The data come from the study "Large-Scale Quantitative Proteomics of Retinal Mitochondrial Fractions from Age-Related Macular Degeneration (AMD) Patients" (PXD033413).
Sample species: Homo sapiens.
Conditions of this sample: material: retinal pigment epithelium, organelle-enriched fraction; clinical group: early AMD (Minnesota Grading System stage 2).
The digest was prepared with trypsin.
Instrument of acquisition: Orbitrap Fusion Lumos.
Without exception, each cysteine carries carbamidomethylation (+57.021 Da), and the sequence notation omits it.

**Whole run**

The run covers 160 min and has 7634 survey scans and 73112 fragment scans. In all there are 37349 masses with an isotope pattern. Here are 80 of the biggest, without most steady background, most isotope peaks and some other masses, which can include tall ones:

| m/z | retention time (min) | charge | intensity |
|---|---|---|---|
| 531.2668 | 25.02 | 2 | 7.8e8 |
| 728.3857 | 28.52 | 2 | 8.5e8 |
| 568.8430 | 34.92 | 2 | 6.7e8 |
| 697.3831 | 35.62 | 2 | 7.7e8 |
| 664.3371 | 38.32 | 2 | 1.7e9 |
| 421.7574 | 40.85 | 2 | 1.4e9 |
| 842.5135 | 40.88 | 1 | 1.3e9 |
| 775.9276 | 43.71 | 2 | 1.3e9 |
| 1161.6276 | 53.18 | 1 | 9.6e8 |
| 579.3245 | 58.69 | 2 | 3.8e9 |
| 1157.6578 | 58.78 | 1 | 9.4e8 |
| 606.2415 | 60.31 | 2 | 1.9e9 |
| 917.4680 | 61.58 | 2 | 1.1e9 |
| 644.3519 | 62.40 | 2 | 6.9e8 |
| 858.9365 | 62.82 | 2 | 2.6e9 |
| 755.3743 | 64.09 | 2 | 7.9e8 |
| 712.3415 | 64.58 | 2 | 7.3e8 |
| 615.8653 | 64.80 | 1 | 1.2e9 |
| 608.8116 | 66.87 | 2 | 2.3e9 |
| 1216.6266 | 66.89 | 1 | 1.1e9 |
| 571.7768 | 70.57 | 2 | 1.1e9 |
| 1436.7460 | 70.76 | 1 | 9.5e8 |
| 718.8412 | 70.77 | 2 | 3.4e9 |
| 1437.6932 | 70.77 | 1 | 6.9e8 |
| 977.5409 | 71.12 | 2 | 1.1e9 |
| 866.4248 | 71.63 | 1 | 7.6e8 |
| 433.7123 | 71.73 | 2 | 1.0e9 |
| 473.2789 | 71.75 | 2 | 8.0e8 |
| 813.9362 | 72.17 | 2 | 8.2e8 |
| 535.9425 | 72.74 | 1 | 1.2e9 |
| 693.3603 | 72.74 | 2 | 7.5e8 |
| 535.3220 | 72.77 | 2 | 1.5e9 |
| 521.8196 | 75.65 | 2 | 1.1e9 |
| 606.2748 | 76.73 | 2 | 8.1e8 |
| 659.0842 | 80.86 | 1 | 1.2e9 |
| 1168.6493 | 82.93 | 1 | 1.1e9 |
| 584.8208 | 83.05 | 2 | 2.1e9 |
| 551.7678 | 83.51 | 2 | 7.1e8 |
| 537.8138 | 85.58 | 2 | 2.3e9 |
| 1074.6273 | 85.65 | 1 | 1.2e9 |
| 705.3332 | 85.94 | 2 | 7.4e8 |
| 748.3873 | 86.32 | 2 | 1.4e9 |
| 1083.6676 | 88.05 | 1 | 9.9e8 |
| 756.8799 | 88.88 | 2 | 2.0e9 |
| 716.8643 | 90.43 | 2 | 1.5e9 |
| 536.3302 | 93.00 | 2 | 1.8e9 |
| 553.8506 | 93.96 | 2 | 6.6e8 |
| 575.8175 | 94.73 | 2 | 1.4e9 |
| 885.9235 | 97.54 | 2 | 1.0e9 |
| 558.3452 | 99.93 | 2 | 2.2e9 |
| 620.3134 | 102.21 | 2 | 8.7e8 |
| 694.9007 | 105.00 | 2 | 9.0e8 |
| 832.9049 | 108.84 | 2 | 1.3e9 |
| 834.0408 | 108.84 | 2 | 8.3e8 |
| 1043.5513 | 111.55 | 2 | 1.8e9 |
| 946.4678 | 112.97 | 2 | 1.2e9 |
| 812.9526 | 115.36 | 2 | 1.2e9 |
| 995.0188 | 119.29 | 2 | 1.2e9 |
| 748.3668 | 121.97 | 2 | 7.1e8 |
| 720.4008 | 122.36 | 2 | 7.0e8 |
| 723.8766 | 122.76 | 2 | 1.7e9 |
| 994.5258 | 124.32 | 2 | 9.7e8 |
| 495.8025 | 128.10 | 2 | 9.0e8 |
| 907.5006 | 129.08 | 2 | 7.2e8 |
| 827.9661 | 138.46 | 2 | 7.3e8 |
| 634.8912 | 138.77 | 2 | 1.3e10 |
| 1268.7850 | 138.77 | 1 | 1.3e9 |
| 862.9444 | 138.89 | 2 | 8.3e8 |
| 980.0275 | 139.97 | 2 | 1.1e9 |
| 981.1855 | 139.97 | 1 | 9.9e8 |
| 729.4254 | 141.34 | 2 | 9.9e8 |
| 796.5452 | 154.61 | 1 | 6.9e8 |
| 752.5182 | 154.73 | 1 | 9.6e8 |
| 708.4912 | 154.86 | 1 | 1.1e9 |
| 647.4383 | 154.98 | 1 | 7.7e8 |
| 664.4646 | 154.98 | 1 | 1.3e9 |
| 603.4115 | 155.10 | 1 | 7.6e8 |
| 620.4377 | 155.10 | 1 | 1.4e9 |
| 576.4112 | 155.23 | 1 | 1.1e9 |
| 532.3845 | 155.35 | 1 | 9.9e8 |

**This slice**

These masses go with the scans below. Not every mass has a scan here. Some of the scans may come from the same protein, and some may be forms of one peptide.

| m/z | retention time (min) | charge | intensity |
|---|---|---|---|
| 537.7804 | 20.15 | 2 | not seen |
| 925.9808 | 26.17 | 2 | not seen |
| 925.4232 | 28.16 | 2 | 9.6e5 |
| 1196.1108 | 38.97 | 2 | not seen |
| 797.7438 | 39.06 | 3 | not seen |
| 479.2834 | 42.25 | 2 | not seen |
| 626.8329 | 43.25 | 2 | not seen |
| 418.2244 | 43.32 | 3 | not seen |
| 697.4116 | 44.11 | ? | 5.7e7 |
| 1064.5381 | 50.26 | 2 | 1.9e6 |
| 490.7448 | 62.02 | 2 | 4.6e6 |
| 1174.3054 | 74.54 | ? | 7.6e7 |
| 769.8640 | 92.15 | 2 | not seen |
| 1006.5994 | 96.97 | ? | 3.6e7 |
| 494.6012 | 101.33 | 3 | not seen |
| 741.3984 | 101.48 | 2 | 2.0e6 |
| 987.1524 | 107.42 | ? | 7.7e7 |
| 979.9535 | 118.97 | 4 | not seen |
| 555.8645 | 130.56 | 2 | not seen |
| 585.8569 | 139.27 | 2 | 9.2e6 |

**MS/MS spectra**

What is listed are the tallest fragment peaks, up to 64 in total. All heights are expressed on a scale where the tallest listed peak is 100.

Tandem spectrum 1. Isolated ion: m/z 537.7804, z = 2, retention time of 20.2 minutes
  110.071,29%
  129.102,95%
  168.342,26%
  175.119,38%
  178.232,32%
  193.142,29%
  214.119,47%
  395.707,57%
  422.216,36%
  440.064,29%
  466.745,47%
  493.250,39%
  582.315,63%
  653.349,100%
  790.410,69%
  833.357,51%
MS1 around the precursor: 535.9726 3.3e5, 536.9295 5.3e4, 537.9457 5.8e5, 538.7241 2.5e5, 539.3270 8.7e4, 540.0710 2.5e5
Labelled peaks: 175.119 -> y1 +R; 582.315 -> y5; 653.349 -> y6 +A; 790.410 -> y7 +H; 395.707 -> y7 2+; 466.745 -> y9 2+ +AA; 214.119 -> b3 +AAA; 422.216 -> b5 +AH; 493.250 -> b6 +A; 110.071 -> imm. H
Assignment: AAAAHAAQAHR - confident, 99%

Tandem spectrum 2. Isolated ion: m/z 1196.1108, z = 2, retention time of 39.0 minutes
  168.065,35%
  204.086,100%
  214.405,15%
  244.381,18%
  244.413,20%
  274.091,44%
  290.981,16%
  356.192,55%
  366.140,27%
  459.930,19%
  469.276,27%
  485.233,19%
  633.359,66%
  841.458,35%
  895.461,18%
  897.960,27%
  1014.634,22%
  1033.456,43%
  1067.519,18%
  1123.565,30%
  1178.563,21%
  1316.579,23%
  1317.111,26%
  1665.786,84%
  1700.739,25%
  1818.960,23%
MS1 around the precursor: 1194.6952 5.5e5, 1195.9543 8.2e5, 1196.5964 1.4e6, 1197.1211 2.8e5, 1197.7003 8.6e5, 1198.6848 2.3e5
Labelled peaks: 633.359 -> y5; 841.458 -> y7 +HA; 356.192 -> b3 +LNQ; 469.276 -> b4 +L; 1067.519 -> y9-H2O; 485.233 -> int NQLE
Assignment: LNQLEKPPEKEEDHAPEFIK - fairly confident, 90%

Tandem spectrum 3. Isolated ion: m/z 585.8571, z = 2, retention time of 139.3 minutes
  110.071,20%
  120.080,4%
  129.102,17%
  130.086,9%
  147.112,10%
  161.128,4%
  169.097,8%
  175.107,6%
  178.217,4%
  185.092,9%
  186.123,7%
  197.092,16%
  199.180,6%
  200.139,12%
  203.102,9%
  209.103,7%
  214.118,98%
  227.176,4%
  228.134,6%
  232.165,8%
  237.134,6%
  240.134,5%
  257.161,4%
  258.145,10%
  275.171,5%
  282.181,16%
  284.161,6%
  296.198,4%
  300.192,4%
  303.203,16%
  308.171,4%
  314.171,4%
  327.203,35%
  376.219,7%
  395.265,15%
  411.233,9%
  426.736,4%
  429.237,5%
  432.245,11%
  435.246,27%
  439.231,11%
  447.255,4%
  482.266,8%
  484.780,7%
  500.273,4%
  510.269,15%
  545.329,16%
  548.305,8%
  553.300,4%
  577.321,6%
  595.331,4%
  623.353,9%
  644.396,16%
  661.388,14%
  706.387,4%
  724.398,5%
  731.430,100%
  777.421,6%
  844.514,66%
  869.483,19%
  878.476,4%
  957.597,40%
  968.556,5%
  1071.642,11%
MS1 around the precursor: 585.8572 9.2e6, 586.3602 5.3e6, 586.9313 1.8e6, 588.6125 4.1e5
Labelled peaks: 147.112 -> y1 +K; 957.597 -> y9; 1071.642 -> y10 +N; 214.118 -> b2 +VN; 129.102 -> y1-H2O; 130.086 -> y1-NH3; 258.145 -> y2-H2O; 197.092 -> b2-NH3; 186.123 -> a2; 282.181 -> int VLS-H2O; 300.192 -> int VLS
Assignment: VNVVLSGLLEK - fairly confident, 90%

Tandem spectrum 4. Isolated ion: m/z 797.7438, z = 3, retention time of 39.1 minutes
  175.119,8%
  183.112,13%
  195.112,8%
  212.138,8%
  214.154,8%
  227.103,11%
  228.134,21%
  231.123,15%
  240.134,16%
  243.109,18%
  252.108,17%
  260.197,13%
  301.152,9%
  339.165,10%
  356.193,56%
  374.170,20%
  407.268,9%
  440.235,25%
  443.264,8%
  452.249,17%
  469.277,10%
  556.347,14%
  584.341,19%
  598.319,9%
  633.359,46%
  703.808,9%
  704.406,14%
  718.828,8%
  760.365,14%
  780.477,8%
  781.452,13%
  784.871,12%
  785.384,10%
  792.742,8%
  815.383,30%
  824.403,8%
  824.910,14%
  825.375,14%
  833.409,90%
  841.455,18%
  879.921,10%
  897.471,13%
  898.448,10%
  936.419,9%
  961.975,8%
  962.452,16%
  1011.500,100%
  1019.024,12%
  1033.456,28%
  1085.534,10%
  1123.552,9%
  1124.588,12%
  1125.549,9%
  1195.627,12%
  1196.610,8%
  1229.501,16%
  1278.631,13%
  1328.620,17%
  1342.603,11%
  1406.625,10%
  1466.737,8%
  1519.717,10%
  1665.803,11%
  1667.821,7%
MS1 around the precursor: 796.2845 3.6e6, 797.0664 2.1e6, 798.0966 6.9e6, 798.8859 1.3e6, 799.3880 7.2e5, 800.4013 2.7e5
The same neutral mass as scan 2, in a different charge state and at about the same time. The peaks in common include scan 2's b3, b4, y5 and y7.
Labelled peaks: 260.197 -> y2 +IK; 407.268 -> y3 +F; 633.359 -> y5 +PE; 704.406 -> y6 +A; 841.455 -> y7 +H; 1085.534 -> y9 +ED; 784.871 -> y13 2+; 1665.803 -> y14 +P; 833.409 -> y14 2+; 961.975 -> y16 2+ +EK; 228.134 -> b2 +LN; 356.193 -> b3 +Q; 469.277 -> b4 +L; 598.319 -> b5 +E; 824.403 -> y14-H2O 2+; 339.165 -> b3-NH3; 452.249 -> b4-NH3; 374.170 -> int PEF; 824.910 -> y14-H2O 2+ M+1
Assignment: LNQLEKPPEKEEDHAPEFIK - confident, 99%

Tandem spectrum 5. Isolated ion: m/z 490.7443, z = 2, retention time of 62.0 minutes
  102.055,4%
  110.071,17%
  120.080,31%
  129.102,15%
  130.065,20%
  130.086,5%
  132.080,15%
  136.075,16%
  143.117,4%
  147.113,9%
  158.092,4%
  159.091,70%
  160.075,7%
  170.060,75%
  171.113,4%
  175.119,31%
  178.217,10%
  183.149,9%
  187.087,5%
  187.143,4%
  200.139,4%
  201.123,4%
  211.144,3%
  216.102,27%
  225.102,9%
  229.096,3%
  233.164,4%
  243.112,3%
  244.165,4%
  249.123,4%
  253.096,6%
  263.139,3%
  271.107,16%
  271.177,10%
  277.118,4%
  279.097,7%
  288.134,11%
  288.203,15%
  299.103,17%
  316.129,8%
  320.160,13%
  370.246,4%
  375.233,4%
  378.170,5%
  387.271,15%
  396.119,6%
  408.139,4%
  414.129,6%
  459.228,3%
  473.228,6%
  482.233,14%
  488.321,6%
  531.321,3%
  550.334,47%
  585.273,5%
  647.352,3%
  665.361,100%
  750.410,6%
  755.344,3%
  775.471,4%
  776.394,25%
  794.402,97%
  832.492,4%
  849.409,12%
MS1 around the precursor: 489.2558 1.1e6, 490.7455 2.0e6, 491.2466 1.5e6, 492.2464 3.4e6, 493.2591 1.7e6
Labelled peaks: 175.119 -> y1 +R; 288.203 -> y2 +L; 387.271 -> y3 +V; 550.334 -> y4 +Y; 665.361 -> y5 +D; 794.402 -> y6 +E; 316.129 -> b2 +WE; 158.092 -> y1-NH3; 271.177 -> y2-NH3; 370.246 -> y3-NH3; 647.352 -> y5-H2O; 776.394 -> y6-H2O; 288.134 -> a2; 482.233 -> prec-NH3 2+; 263.139 -> int YV; 279.097 -> int DY; 408.139 -> int EDY; 102.055 -> imm. E; 136.075 -> imm. Y; 159.091 -> imm. W
Assignment: WEDYVLR - confident, 99%

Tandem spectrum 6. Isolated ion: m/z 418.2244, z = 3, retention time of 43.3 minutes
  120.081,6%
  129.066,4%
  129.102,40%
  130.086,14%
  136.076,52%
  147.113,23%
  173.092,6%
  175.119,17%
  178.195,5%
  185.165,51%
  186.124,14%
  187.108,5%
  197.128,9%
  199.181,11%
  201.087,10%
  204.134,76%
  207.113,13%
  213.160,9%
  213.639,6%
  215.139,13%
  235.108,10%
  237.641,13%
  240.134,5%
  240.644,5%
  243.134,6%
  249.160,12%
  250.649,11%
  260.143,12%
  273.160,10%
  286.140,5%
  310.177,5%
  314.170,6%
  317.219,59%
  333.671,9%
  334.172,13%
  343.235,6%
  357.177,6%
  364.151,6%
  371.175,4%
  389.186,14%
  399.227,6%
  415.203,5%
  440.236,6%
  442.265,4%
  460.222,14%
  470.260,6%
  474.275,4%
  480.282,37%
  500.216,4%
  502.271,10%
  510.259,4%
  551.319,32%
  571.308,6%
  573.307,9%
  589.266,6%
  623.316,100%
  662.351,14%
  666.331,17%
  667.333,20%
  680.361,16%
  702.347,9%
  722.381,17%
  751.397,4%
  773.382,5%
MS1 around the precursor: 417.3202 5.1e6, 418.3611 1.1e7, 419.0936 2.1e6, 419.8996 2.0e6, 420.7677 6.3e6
Labelled peaks: 147.113 -> y1 +K; 204.134 -> y2 +G; 317.219 -> y3 +L; 480.282 -> y4 +Y; 240.644 -> y4 2+; 551.319 -> y5 +A; 680.361 -> y6 +E; 751.397 -> y7 +A; 260.143 -> b2 +MK; 389.186 -> b3 +E; 502.271 -> b4 +I; 573.307 -> b5 +A; 702.347 -> b6 +E; 773.382 -> b7 +A; 129.102 -> y1-H2O; 130.086 -> y1-NH3; 186.124 -> y2-H2O; 187.108 -> y2-NH3; 662.351 -> y6-H2O; 371.175 -> b3-H2O; 474.275 -> a4; 173.092 -> int AE-CO; 201.087 -> int AE; 207.113 -> int AY-CO; 215.139 -> int EI-CO; 235.108 -> int AY; 243.134 -> int EI; 314.170 -> int EIA; 364.151 -> int EAY; 442.265 -> int KEIA; 136.076 -> imm. Y
Assignment: MKEIAEAYLGK - confident, 99%

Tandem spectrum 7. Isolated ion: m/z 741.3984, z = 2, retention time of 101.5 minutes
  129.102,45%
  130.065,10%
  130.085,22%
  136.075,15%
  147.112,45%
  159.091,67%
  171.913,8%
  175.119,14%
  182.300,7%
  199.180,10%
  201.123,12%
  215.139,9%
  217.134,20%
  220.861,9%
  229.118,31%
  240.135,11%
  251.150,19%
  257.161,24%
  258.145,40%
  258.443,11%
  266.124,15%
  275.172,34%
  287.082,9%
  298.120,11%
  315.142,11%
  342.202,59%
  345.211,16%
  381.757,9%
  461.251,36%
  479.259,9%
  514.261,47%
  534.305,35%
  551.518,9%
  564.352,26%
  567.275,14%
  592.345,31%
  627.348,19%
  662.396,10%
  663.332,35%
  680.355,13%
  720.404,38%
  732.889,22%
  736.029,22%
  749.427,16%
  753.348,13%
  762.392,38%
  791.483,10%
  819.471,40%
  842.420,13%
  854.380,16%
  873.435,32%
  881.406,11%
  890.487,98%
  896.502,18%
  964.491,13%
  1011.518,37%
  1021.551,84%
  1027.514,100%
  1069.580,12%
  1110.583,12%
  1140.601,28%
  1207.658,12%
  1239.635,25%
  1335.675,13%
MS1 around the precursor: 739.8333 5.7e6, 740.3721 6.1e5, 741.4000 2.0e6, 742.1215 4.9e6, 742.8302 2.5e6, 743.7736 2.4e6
Labelled peaks: 147.112 -> y1 +K; 275.172 -> y2 +Q; 461.251 -> y3 +W; 663.332 -> y5 +AM; 762.392 -> y6 +V; 1027.514 -> y8 +HQ; 514.261 -> y8 2+; 1140.601 -> y9 +L; 627.348 -> y10 2+ +I; 229.118 -> b2 +LD; 342.202 -> b3 +I; 592.345 -> b5 +LH; 720.404 -> b6 +Q; 819.471 -> b7 +V; 1021.551 -> b9 +AM; 129.102 -> y1-H2O; 130.085 -> y1-NH3; 257.161 -> y2-H2O; 258.145 -> y2-NH3; 873.435 -> y7-NH3; 201.123 -> a2; 564.352 -> a5; 791.483 -> a7; 732.889 -> prec-NH3 2+; 251.150 -> int LH; 266.124 -> int HQ; 315.142 -> int WQ; 479.259 -> int DILH; 159.091 -> imm. W
Assignment: LDILHQVAMWQK - confident, 99%

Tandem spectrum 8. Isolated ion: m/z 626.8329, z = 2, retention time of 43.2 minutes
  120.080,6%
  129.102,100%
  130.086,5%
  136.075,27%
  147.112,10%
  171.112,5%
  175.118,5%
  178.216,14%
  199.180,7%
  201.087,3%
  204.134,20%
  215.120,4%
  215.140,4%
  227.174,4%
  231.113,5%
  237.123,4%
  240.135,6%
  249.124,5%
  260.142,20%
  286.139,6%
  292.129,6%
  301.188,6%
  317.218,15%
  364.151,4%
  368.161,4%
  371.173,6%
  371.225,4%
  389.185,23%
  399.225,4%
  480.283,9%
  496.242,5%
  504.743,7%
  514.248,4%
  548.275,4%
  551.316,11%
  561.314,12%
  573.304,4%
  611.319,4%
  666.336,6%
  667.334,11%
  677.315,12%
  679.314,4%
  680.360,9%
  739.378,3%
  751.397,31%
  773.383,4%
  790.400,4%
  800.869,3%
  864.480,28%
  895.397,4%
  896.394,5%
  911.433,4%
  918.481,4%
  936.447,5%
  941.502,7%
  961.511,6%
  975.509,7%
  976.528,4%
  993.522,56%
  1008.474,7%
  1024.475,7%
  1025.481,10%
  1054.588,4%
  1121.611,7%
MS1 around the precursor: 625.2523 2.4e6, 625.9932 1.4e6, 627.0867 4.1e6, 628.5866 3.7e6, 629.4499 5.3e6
The same neutral mass as scan 6, in a different charge state and at about the same time. The peaks in common include that scan's b7, y1, y2, y3, y4, y5, y6 and y7.
Labelled peaks: 147.112 -> y1 +K; 204.134 -> y2 +G; 317.218 -> y3 +L; 480.283 -> y4 +Y; 551.316 -> y5 +A; 680.360 -> y6 +E; 751.397 -> y7 +A; 864.480 -> y8 +I; 993.522 -> y9 +E; 1121.611 -> y10 +K; 561.314 -> y10 2+; 260.142 -> b2 +MK; 389.185 -> b3 +E; 573.304 -> b5 +IA; 773.383 -> b7 +EA; 936.447 -> b8 +Y; 129.102 -> y1-H2O; 130.086 -> y1-NH3; 975.509 -> y9-H2O; 371.173 -> b3-H2O; 171.112 -> int LG; 201.087 -> int AE; 364.151 -> int EAY; 371.225 -> int KEI; 136.075 -> imm. Y
Assignment: MKEIAEAYLGK - confident, 99%

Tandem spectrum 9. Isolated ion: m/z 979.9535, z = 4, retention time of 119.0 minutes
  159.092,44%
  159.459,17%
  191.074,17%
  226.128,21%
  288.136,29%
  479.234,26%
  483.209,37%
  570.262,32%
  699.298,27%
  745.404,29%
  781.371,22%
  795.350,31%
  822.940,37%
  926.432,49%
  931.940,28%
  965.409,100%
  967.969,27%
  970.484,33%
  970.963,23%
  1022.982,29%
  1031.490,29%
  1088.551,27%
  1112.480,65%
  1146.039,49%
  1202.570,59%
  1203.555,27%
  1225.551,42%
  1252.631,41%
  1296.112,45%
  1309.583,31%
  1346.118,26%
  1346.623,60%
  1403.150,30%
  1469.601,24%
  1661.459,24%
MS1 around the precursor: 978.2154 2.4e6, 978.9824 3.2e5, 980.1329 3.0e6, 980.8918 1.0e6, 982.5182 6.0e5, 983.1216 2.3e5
Labelled peaks: 570.262 -> y4; 699.298 -> y5 +E; 926.432 -> y7 +VQ; 1252.631 -> y10 +NLV; 931.940 -> y15 2+; 1031.490 -> y17 2+ +QA; 1296.112 -> y21 2+; 1346.623 -> y22 2+ +T; 1403.150 -> y23 2+ +I; 479.234 -> b5; 965.409 -> b9; 483.209 -> b9 2+; 1112.480 -> b10 +F; 1225.551 -> b11 +I; 1022.982 -> y17-NH3 2+; 1309.583 -> b12-NH3; 288.136 -> int TW; 159.092 -> imm. W
Assignment: AQAHAENNEFITWN(deam)DIQACVDHVNLVVQEEHER - leaning, 65%; alternatively AQAHAENNEFITWNDIQACVDHVNLVVQEEHER as its M+1 isotope - doubtful, 5%; alternatively AQAHAENNEFITWNDIQ(deam)ACVDHVNLVVQEEHER - doubtful, 5%; alternatively another sequence or form - doubtful, 25%

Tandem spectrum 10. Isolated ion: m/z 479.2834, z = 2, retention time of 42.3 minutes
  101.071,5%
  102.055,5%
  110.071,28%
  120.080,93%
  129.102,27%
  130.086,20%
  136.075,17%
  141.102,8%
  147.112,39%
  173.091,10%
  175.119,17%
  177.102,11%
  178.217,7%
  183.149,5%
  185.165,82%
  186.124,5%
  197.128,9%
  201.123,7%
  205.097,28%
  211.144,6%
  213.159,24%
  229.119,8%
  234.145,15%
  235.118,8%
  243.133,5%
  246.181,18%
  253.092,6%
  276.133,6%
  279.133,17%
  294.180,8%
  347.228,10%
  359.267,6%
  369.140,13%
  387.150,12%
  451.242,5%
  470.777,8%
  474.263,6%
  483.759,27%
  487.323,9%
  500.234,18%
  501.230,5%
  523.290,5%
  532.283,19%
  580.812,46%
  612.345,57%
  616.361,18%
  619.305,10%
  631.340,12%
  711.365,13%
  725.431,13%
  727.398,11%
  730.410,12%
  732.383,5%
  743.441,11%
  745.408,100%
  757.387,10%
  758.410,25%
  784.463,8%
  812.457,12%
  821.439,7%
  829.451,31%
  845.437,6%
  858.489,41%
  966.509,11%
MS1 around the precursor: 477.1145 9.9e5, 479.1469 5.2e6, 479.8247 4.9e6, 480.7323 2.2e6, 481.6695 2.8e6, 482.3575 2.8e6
Labelled peaks: 147.112 -> y1 +K; 246.181 -> y2 +V; 359.267 -> y3 +L; 487.323 -> y4 +Q; 616.361 -> y5 +E; 745.408 -> y6 +E; 858.489 -> y7 +L; 213.159 -> b2 +VL; 129.102 -> y1-H2O; 130.086 -> y1-NH3; 727.398 -> y6-H2O; 185.165 -> a2; 369.140 -> int EEQ-H2O; 387.150 -> int EEQ; 500.234 -> int LEEQ; 101.071 -> imm. Q; 102.055 -> imm. E
Assignment: VLEEQLVK - confident, 99%
Another precursor seems to contribute: FGAPPHAGGGIGLER, charge 3, m/z 479.25; its peaks: 175.119 -> y1; 205.097 -> b2; 276.133 -> b3; 474.263 -> y4; 758.410 -> y8; 829.451 -> y9; 966.509 -> y10

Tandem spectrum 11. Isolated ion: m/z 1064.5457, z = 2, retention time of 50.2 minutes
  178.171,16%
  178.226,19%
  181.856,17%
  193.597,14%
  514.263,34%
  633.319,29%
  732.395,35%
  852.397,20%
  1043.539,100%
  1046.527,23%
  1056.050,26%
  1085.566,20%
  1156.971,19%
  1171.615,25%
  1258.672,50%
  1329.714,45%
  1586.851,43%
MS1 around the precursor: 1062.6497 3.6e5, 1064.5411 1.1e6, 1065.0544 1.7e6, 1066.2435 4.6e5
Labelled peaks: 633.319 -> y6; 732.395 -> y7 +V; 1043.539 -> y10 +PVD; 1258.672 -> y12 +SK; 1329.714 -> y13 +A; 1586.851 -> y16 +GSL; 1085.566 -> b12; 1056.050 -> prec-NH3 2+
Assignment: SPSNGVGSLASKPVDVASDNVK - fairly confident, 90%

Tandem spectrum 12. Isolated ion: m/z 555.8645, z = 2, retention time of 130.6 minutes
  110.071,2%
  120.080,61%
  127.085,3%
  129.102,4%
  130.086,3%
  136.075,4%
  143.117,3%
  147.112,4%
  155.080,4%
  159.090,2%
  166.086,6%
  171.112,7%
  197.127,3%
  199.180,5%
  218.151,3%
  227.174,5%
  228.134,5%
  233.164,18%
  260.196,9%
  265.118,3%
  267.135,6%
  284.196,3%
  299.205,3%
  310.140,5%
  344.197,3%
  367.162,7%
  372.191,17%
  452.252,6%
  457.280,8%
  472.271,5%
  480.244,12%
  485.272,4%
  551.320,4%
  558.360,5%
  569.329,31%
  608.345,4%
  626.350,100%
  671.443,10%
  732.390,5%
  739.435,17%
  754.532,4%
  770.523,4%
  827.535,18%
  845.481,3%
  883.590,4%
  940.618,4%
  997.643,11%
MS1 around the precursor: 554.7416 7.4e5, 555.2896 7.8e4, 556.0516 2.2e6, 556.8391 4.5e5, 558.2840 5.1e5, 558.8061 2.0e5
Labelled peaks: 147.112 -> y1 +K; 218.151 -> y2 +A; 558.360 -> y5 +LNL; 671.443 -> y6 +I; 770.523 -> y7 +V; 827.535 -> y8 +G; 940.618 -> y9 +L; 997.643 -> y10 +G; 171.112 -> b2 +IG; 284.196 -> b3 +L; 129.102 -> y1-H2O; 130.086 -> y1-NH3; 143.117 -> a2
Assignment: IGLGVILNLAK - confident, 99%

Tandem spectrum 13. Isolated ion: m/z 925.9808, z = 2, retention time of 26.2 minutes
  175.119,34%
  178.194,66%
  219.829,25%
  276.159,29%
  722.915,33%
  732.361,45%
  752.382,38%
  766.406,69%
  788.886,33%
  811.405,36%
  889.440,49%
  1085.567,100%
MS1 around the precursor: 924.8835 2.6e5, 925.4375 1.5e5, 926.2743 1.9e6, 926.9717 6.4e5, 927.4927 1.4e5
Labelled peaks: 276.159 -> y2 +EK; 752.382 -> y6; 889.440 -> y7 +H; 1085.567 -> y9 +PV; 766.406 -> b6; 811.405 -> y13-NH3 2+
Assignment: VLQCHKPVHAEYLEK - fairly confident, 90%

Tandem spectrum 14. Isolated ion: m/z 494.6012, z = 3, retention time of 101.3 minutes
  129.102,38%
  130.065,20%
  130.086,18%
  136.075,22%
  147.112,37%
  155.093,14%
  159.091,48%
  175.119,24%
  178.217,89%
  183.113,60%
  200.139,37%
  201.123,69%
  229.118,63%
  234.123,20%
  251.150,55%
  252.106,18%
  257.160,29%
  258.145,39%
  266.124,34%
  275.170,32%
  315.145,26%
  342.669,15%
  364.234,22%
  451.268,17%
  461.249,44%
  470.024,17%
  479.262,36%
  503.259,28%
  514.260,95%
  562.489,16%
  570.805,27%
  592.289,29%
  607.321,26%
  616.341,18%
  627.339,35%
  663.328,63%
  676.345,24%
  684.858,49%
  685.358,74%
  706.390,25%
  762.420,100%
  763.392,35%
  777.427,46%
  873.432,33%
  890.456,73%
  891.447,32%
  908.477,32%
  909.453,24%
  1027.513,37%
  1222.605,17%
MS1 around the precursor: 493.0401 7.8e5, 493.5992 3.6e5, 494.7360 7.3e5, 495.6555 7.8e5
Same neutral mass as scan 7, at another charge and at about the same time. Recurring here: that scan's b2, y1, y2, y3, y5, y8, y8 2+ and y10 2+.
Labelled peaks: 147.112 -> y1 +K; 275.170 -> y2 +Q; 461.249 -> y3 +W; 592.289 -> y4 +M; 663.328 -> y5 +A; 890.456 -> y7 +QV; 1027.513 -> y8 +H; 514.260 -> y8 2+; 570.805 -> y9 2+ +L; 627.339 -> y10 2+ +I; 684.858 -> y11 2+ +D; 229.118 -> b2 +LD; 129.102 -> y1-H2O; 130.086 -> y1-NH3; 257.160 -> y2-H2O; 258.145 -> y2-NH3; 873.432 -> y7-NH3; 676.345 -> y11-NH3 2+; 201.123 -> a2; 251.150 -> int LH; 266.124 -> int HQ; 315.145 -> int WQ; 364.234 -> int ILH; 479.262 -> int DILH; 159.091 -> imm. W; 685.358 -> y11 2+ M+1
Assignment: LDILHQVAMWQK - confident, 99%

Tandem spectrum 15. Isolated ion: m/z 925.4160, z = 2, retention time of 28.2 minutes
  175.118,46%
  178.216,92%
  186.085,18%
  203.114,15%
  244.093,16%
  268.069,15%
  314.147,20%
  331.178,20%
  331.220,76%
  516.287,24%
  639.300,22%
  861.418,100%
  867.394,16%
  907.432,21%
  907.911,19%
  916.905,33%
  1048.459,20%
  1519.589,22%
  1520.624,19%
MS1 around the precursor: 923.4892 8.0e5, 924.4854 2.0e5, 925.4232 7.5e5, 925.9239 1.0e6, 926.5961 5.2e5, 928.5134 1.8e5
Labelled peaks: 175.118 -> y1 +R; 331.220 -> y2 +R; 186.085 -> b3 +GAG; 314.147 -> b4 +Q; 1519.589 -> b14; 1048.459 -> y8-NH3; 916.905 -> prec-NH3 2+
Assignment: GAGQQQSQEMMEVDRR - fairly confident, 90%

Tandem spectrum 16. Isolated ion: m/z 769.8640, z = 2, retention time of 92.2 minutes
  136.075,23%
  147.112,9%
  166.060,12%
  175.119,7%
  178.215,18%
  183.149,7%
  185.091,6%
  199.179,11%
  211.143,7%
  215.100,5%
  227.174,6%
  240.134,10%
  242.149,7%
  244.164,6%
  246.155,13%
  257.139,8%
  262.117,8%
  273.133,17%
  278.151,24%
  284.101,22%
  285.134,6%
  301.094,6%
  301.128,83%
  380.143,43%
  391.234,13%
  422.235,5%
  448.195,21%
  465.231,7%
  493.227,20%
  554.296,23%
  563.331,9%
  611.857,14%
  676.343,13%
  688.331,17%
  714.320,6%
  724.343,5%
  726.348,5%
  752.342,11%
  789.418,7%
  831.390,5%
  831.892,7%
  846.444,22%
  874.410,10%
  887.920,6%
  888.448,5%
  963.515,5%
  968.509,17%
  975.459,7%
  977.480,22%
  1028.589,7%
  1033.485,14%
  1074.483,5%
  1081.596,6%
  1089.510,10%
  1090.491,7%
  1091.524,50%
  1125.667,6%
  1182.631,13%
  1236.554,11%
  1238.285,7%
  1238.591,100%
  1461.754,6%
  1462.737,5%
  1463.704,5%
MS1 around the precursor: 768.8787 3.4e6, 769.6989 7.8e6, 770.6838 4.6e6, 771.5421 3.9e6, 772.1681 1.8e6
Labelled peaks: 175.119 -> y1 +R; 246.155 -> y2 +A; 676.343 -> y6; 789.418 -> y7 +L; 846.444 -> y8 +G; 977.480 -> y9 +M; 1091.524 -> y10 +N; 1238.591 -> y11 +F; 688.331 -> y12 2+ +H; 301.128 -> b2 +YH; 448.195 -> b3 +F; 273.133 -> a2; 199.179 -> int LL-CO; 227.174 -> int LL; 257.139 -> int HF-CO; 262.117 -> int FN; 285.134 -> int HF; 136.075 -> imm. Y
Assignment: YHFNMGLLMGEAR - confident, 99%

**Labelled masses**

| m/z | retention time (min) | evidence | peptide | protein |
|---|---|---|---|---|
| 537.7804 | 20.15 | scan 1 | AAAAHAAQAHR | PI4K2A |
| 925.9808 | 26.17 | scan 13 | VLQCHKPVHAEYLEK | NUDT4 (or a close relative) |
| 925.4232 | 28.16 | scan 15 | GAGQQQSQEMMEVDRR | PPP1R7 |
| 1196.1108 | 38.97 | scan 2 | LNQLEKPPEKEEDHAPEFIK | FAM107A |
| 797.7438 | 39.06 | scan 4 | LNQLEKPPEKEEDHAPEFIK | FAM107A |
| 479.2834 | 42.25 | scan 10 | VLEEQLVK | FUT8 |
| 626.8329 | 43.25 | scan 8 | MKEIAEAYLGK | HSPA8 |
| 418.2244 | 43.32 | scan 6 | MKEIAEAYLGK | HSPA8 |
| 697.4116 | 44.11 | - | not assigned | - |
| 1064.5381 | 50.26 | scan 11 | SPSNGVGSLASKPVDVASDNVK | TMEM38B |
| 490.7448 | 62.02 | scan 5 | WEDYVLR | MARCHF5 |
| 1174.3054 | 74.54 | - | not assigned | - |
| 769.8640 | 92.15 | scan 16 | YHFNMGLLMGEAR | QARS1 |
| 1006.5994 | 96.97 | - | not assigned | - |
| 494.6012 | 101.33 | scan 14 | LDILHQVAMWQK | MRPL4 |
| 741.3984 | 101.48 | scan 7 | LDILHQVAMWQK | MRPL4 |
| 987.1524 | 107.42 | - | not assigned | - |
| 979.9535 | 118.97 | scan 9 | AQAHAENNEFITWN(deam)DIQACVDHVNLVVQEEHER (uncertain) | IQGAP1, if the peptide is right |
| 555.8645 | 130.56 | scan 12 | IGLGVILNLAK | SARM1 |
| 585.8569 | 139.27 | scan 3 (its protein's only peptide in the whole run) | VNVVLSGLLEK | LONRF2 (rests on one peptide) |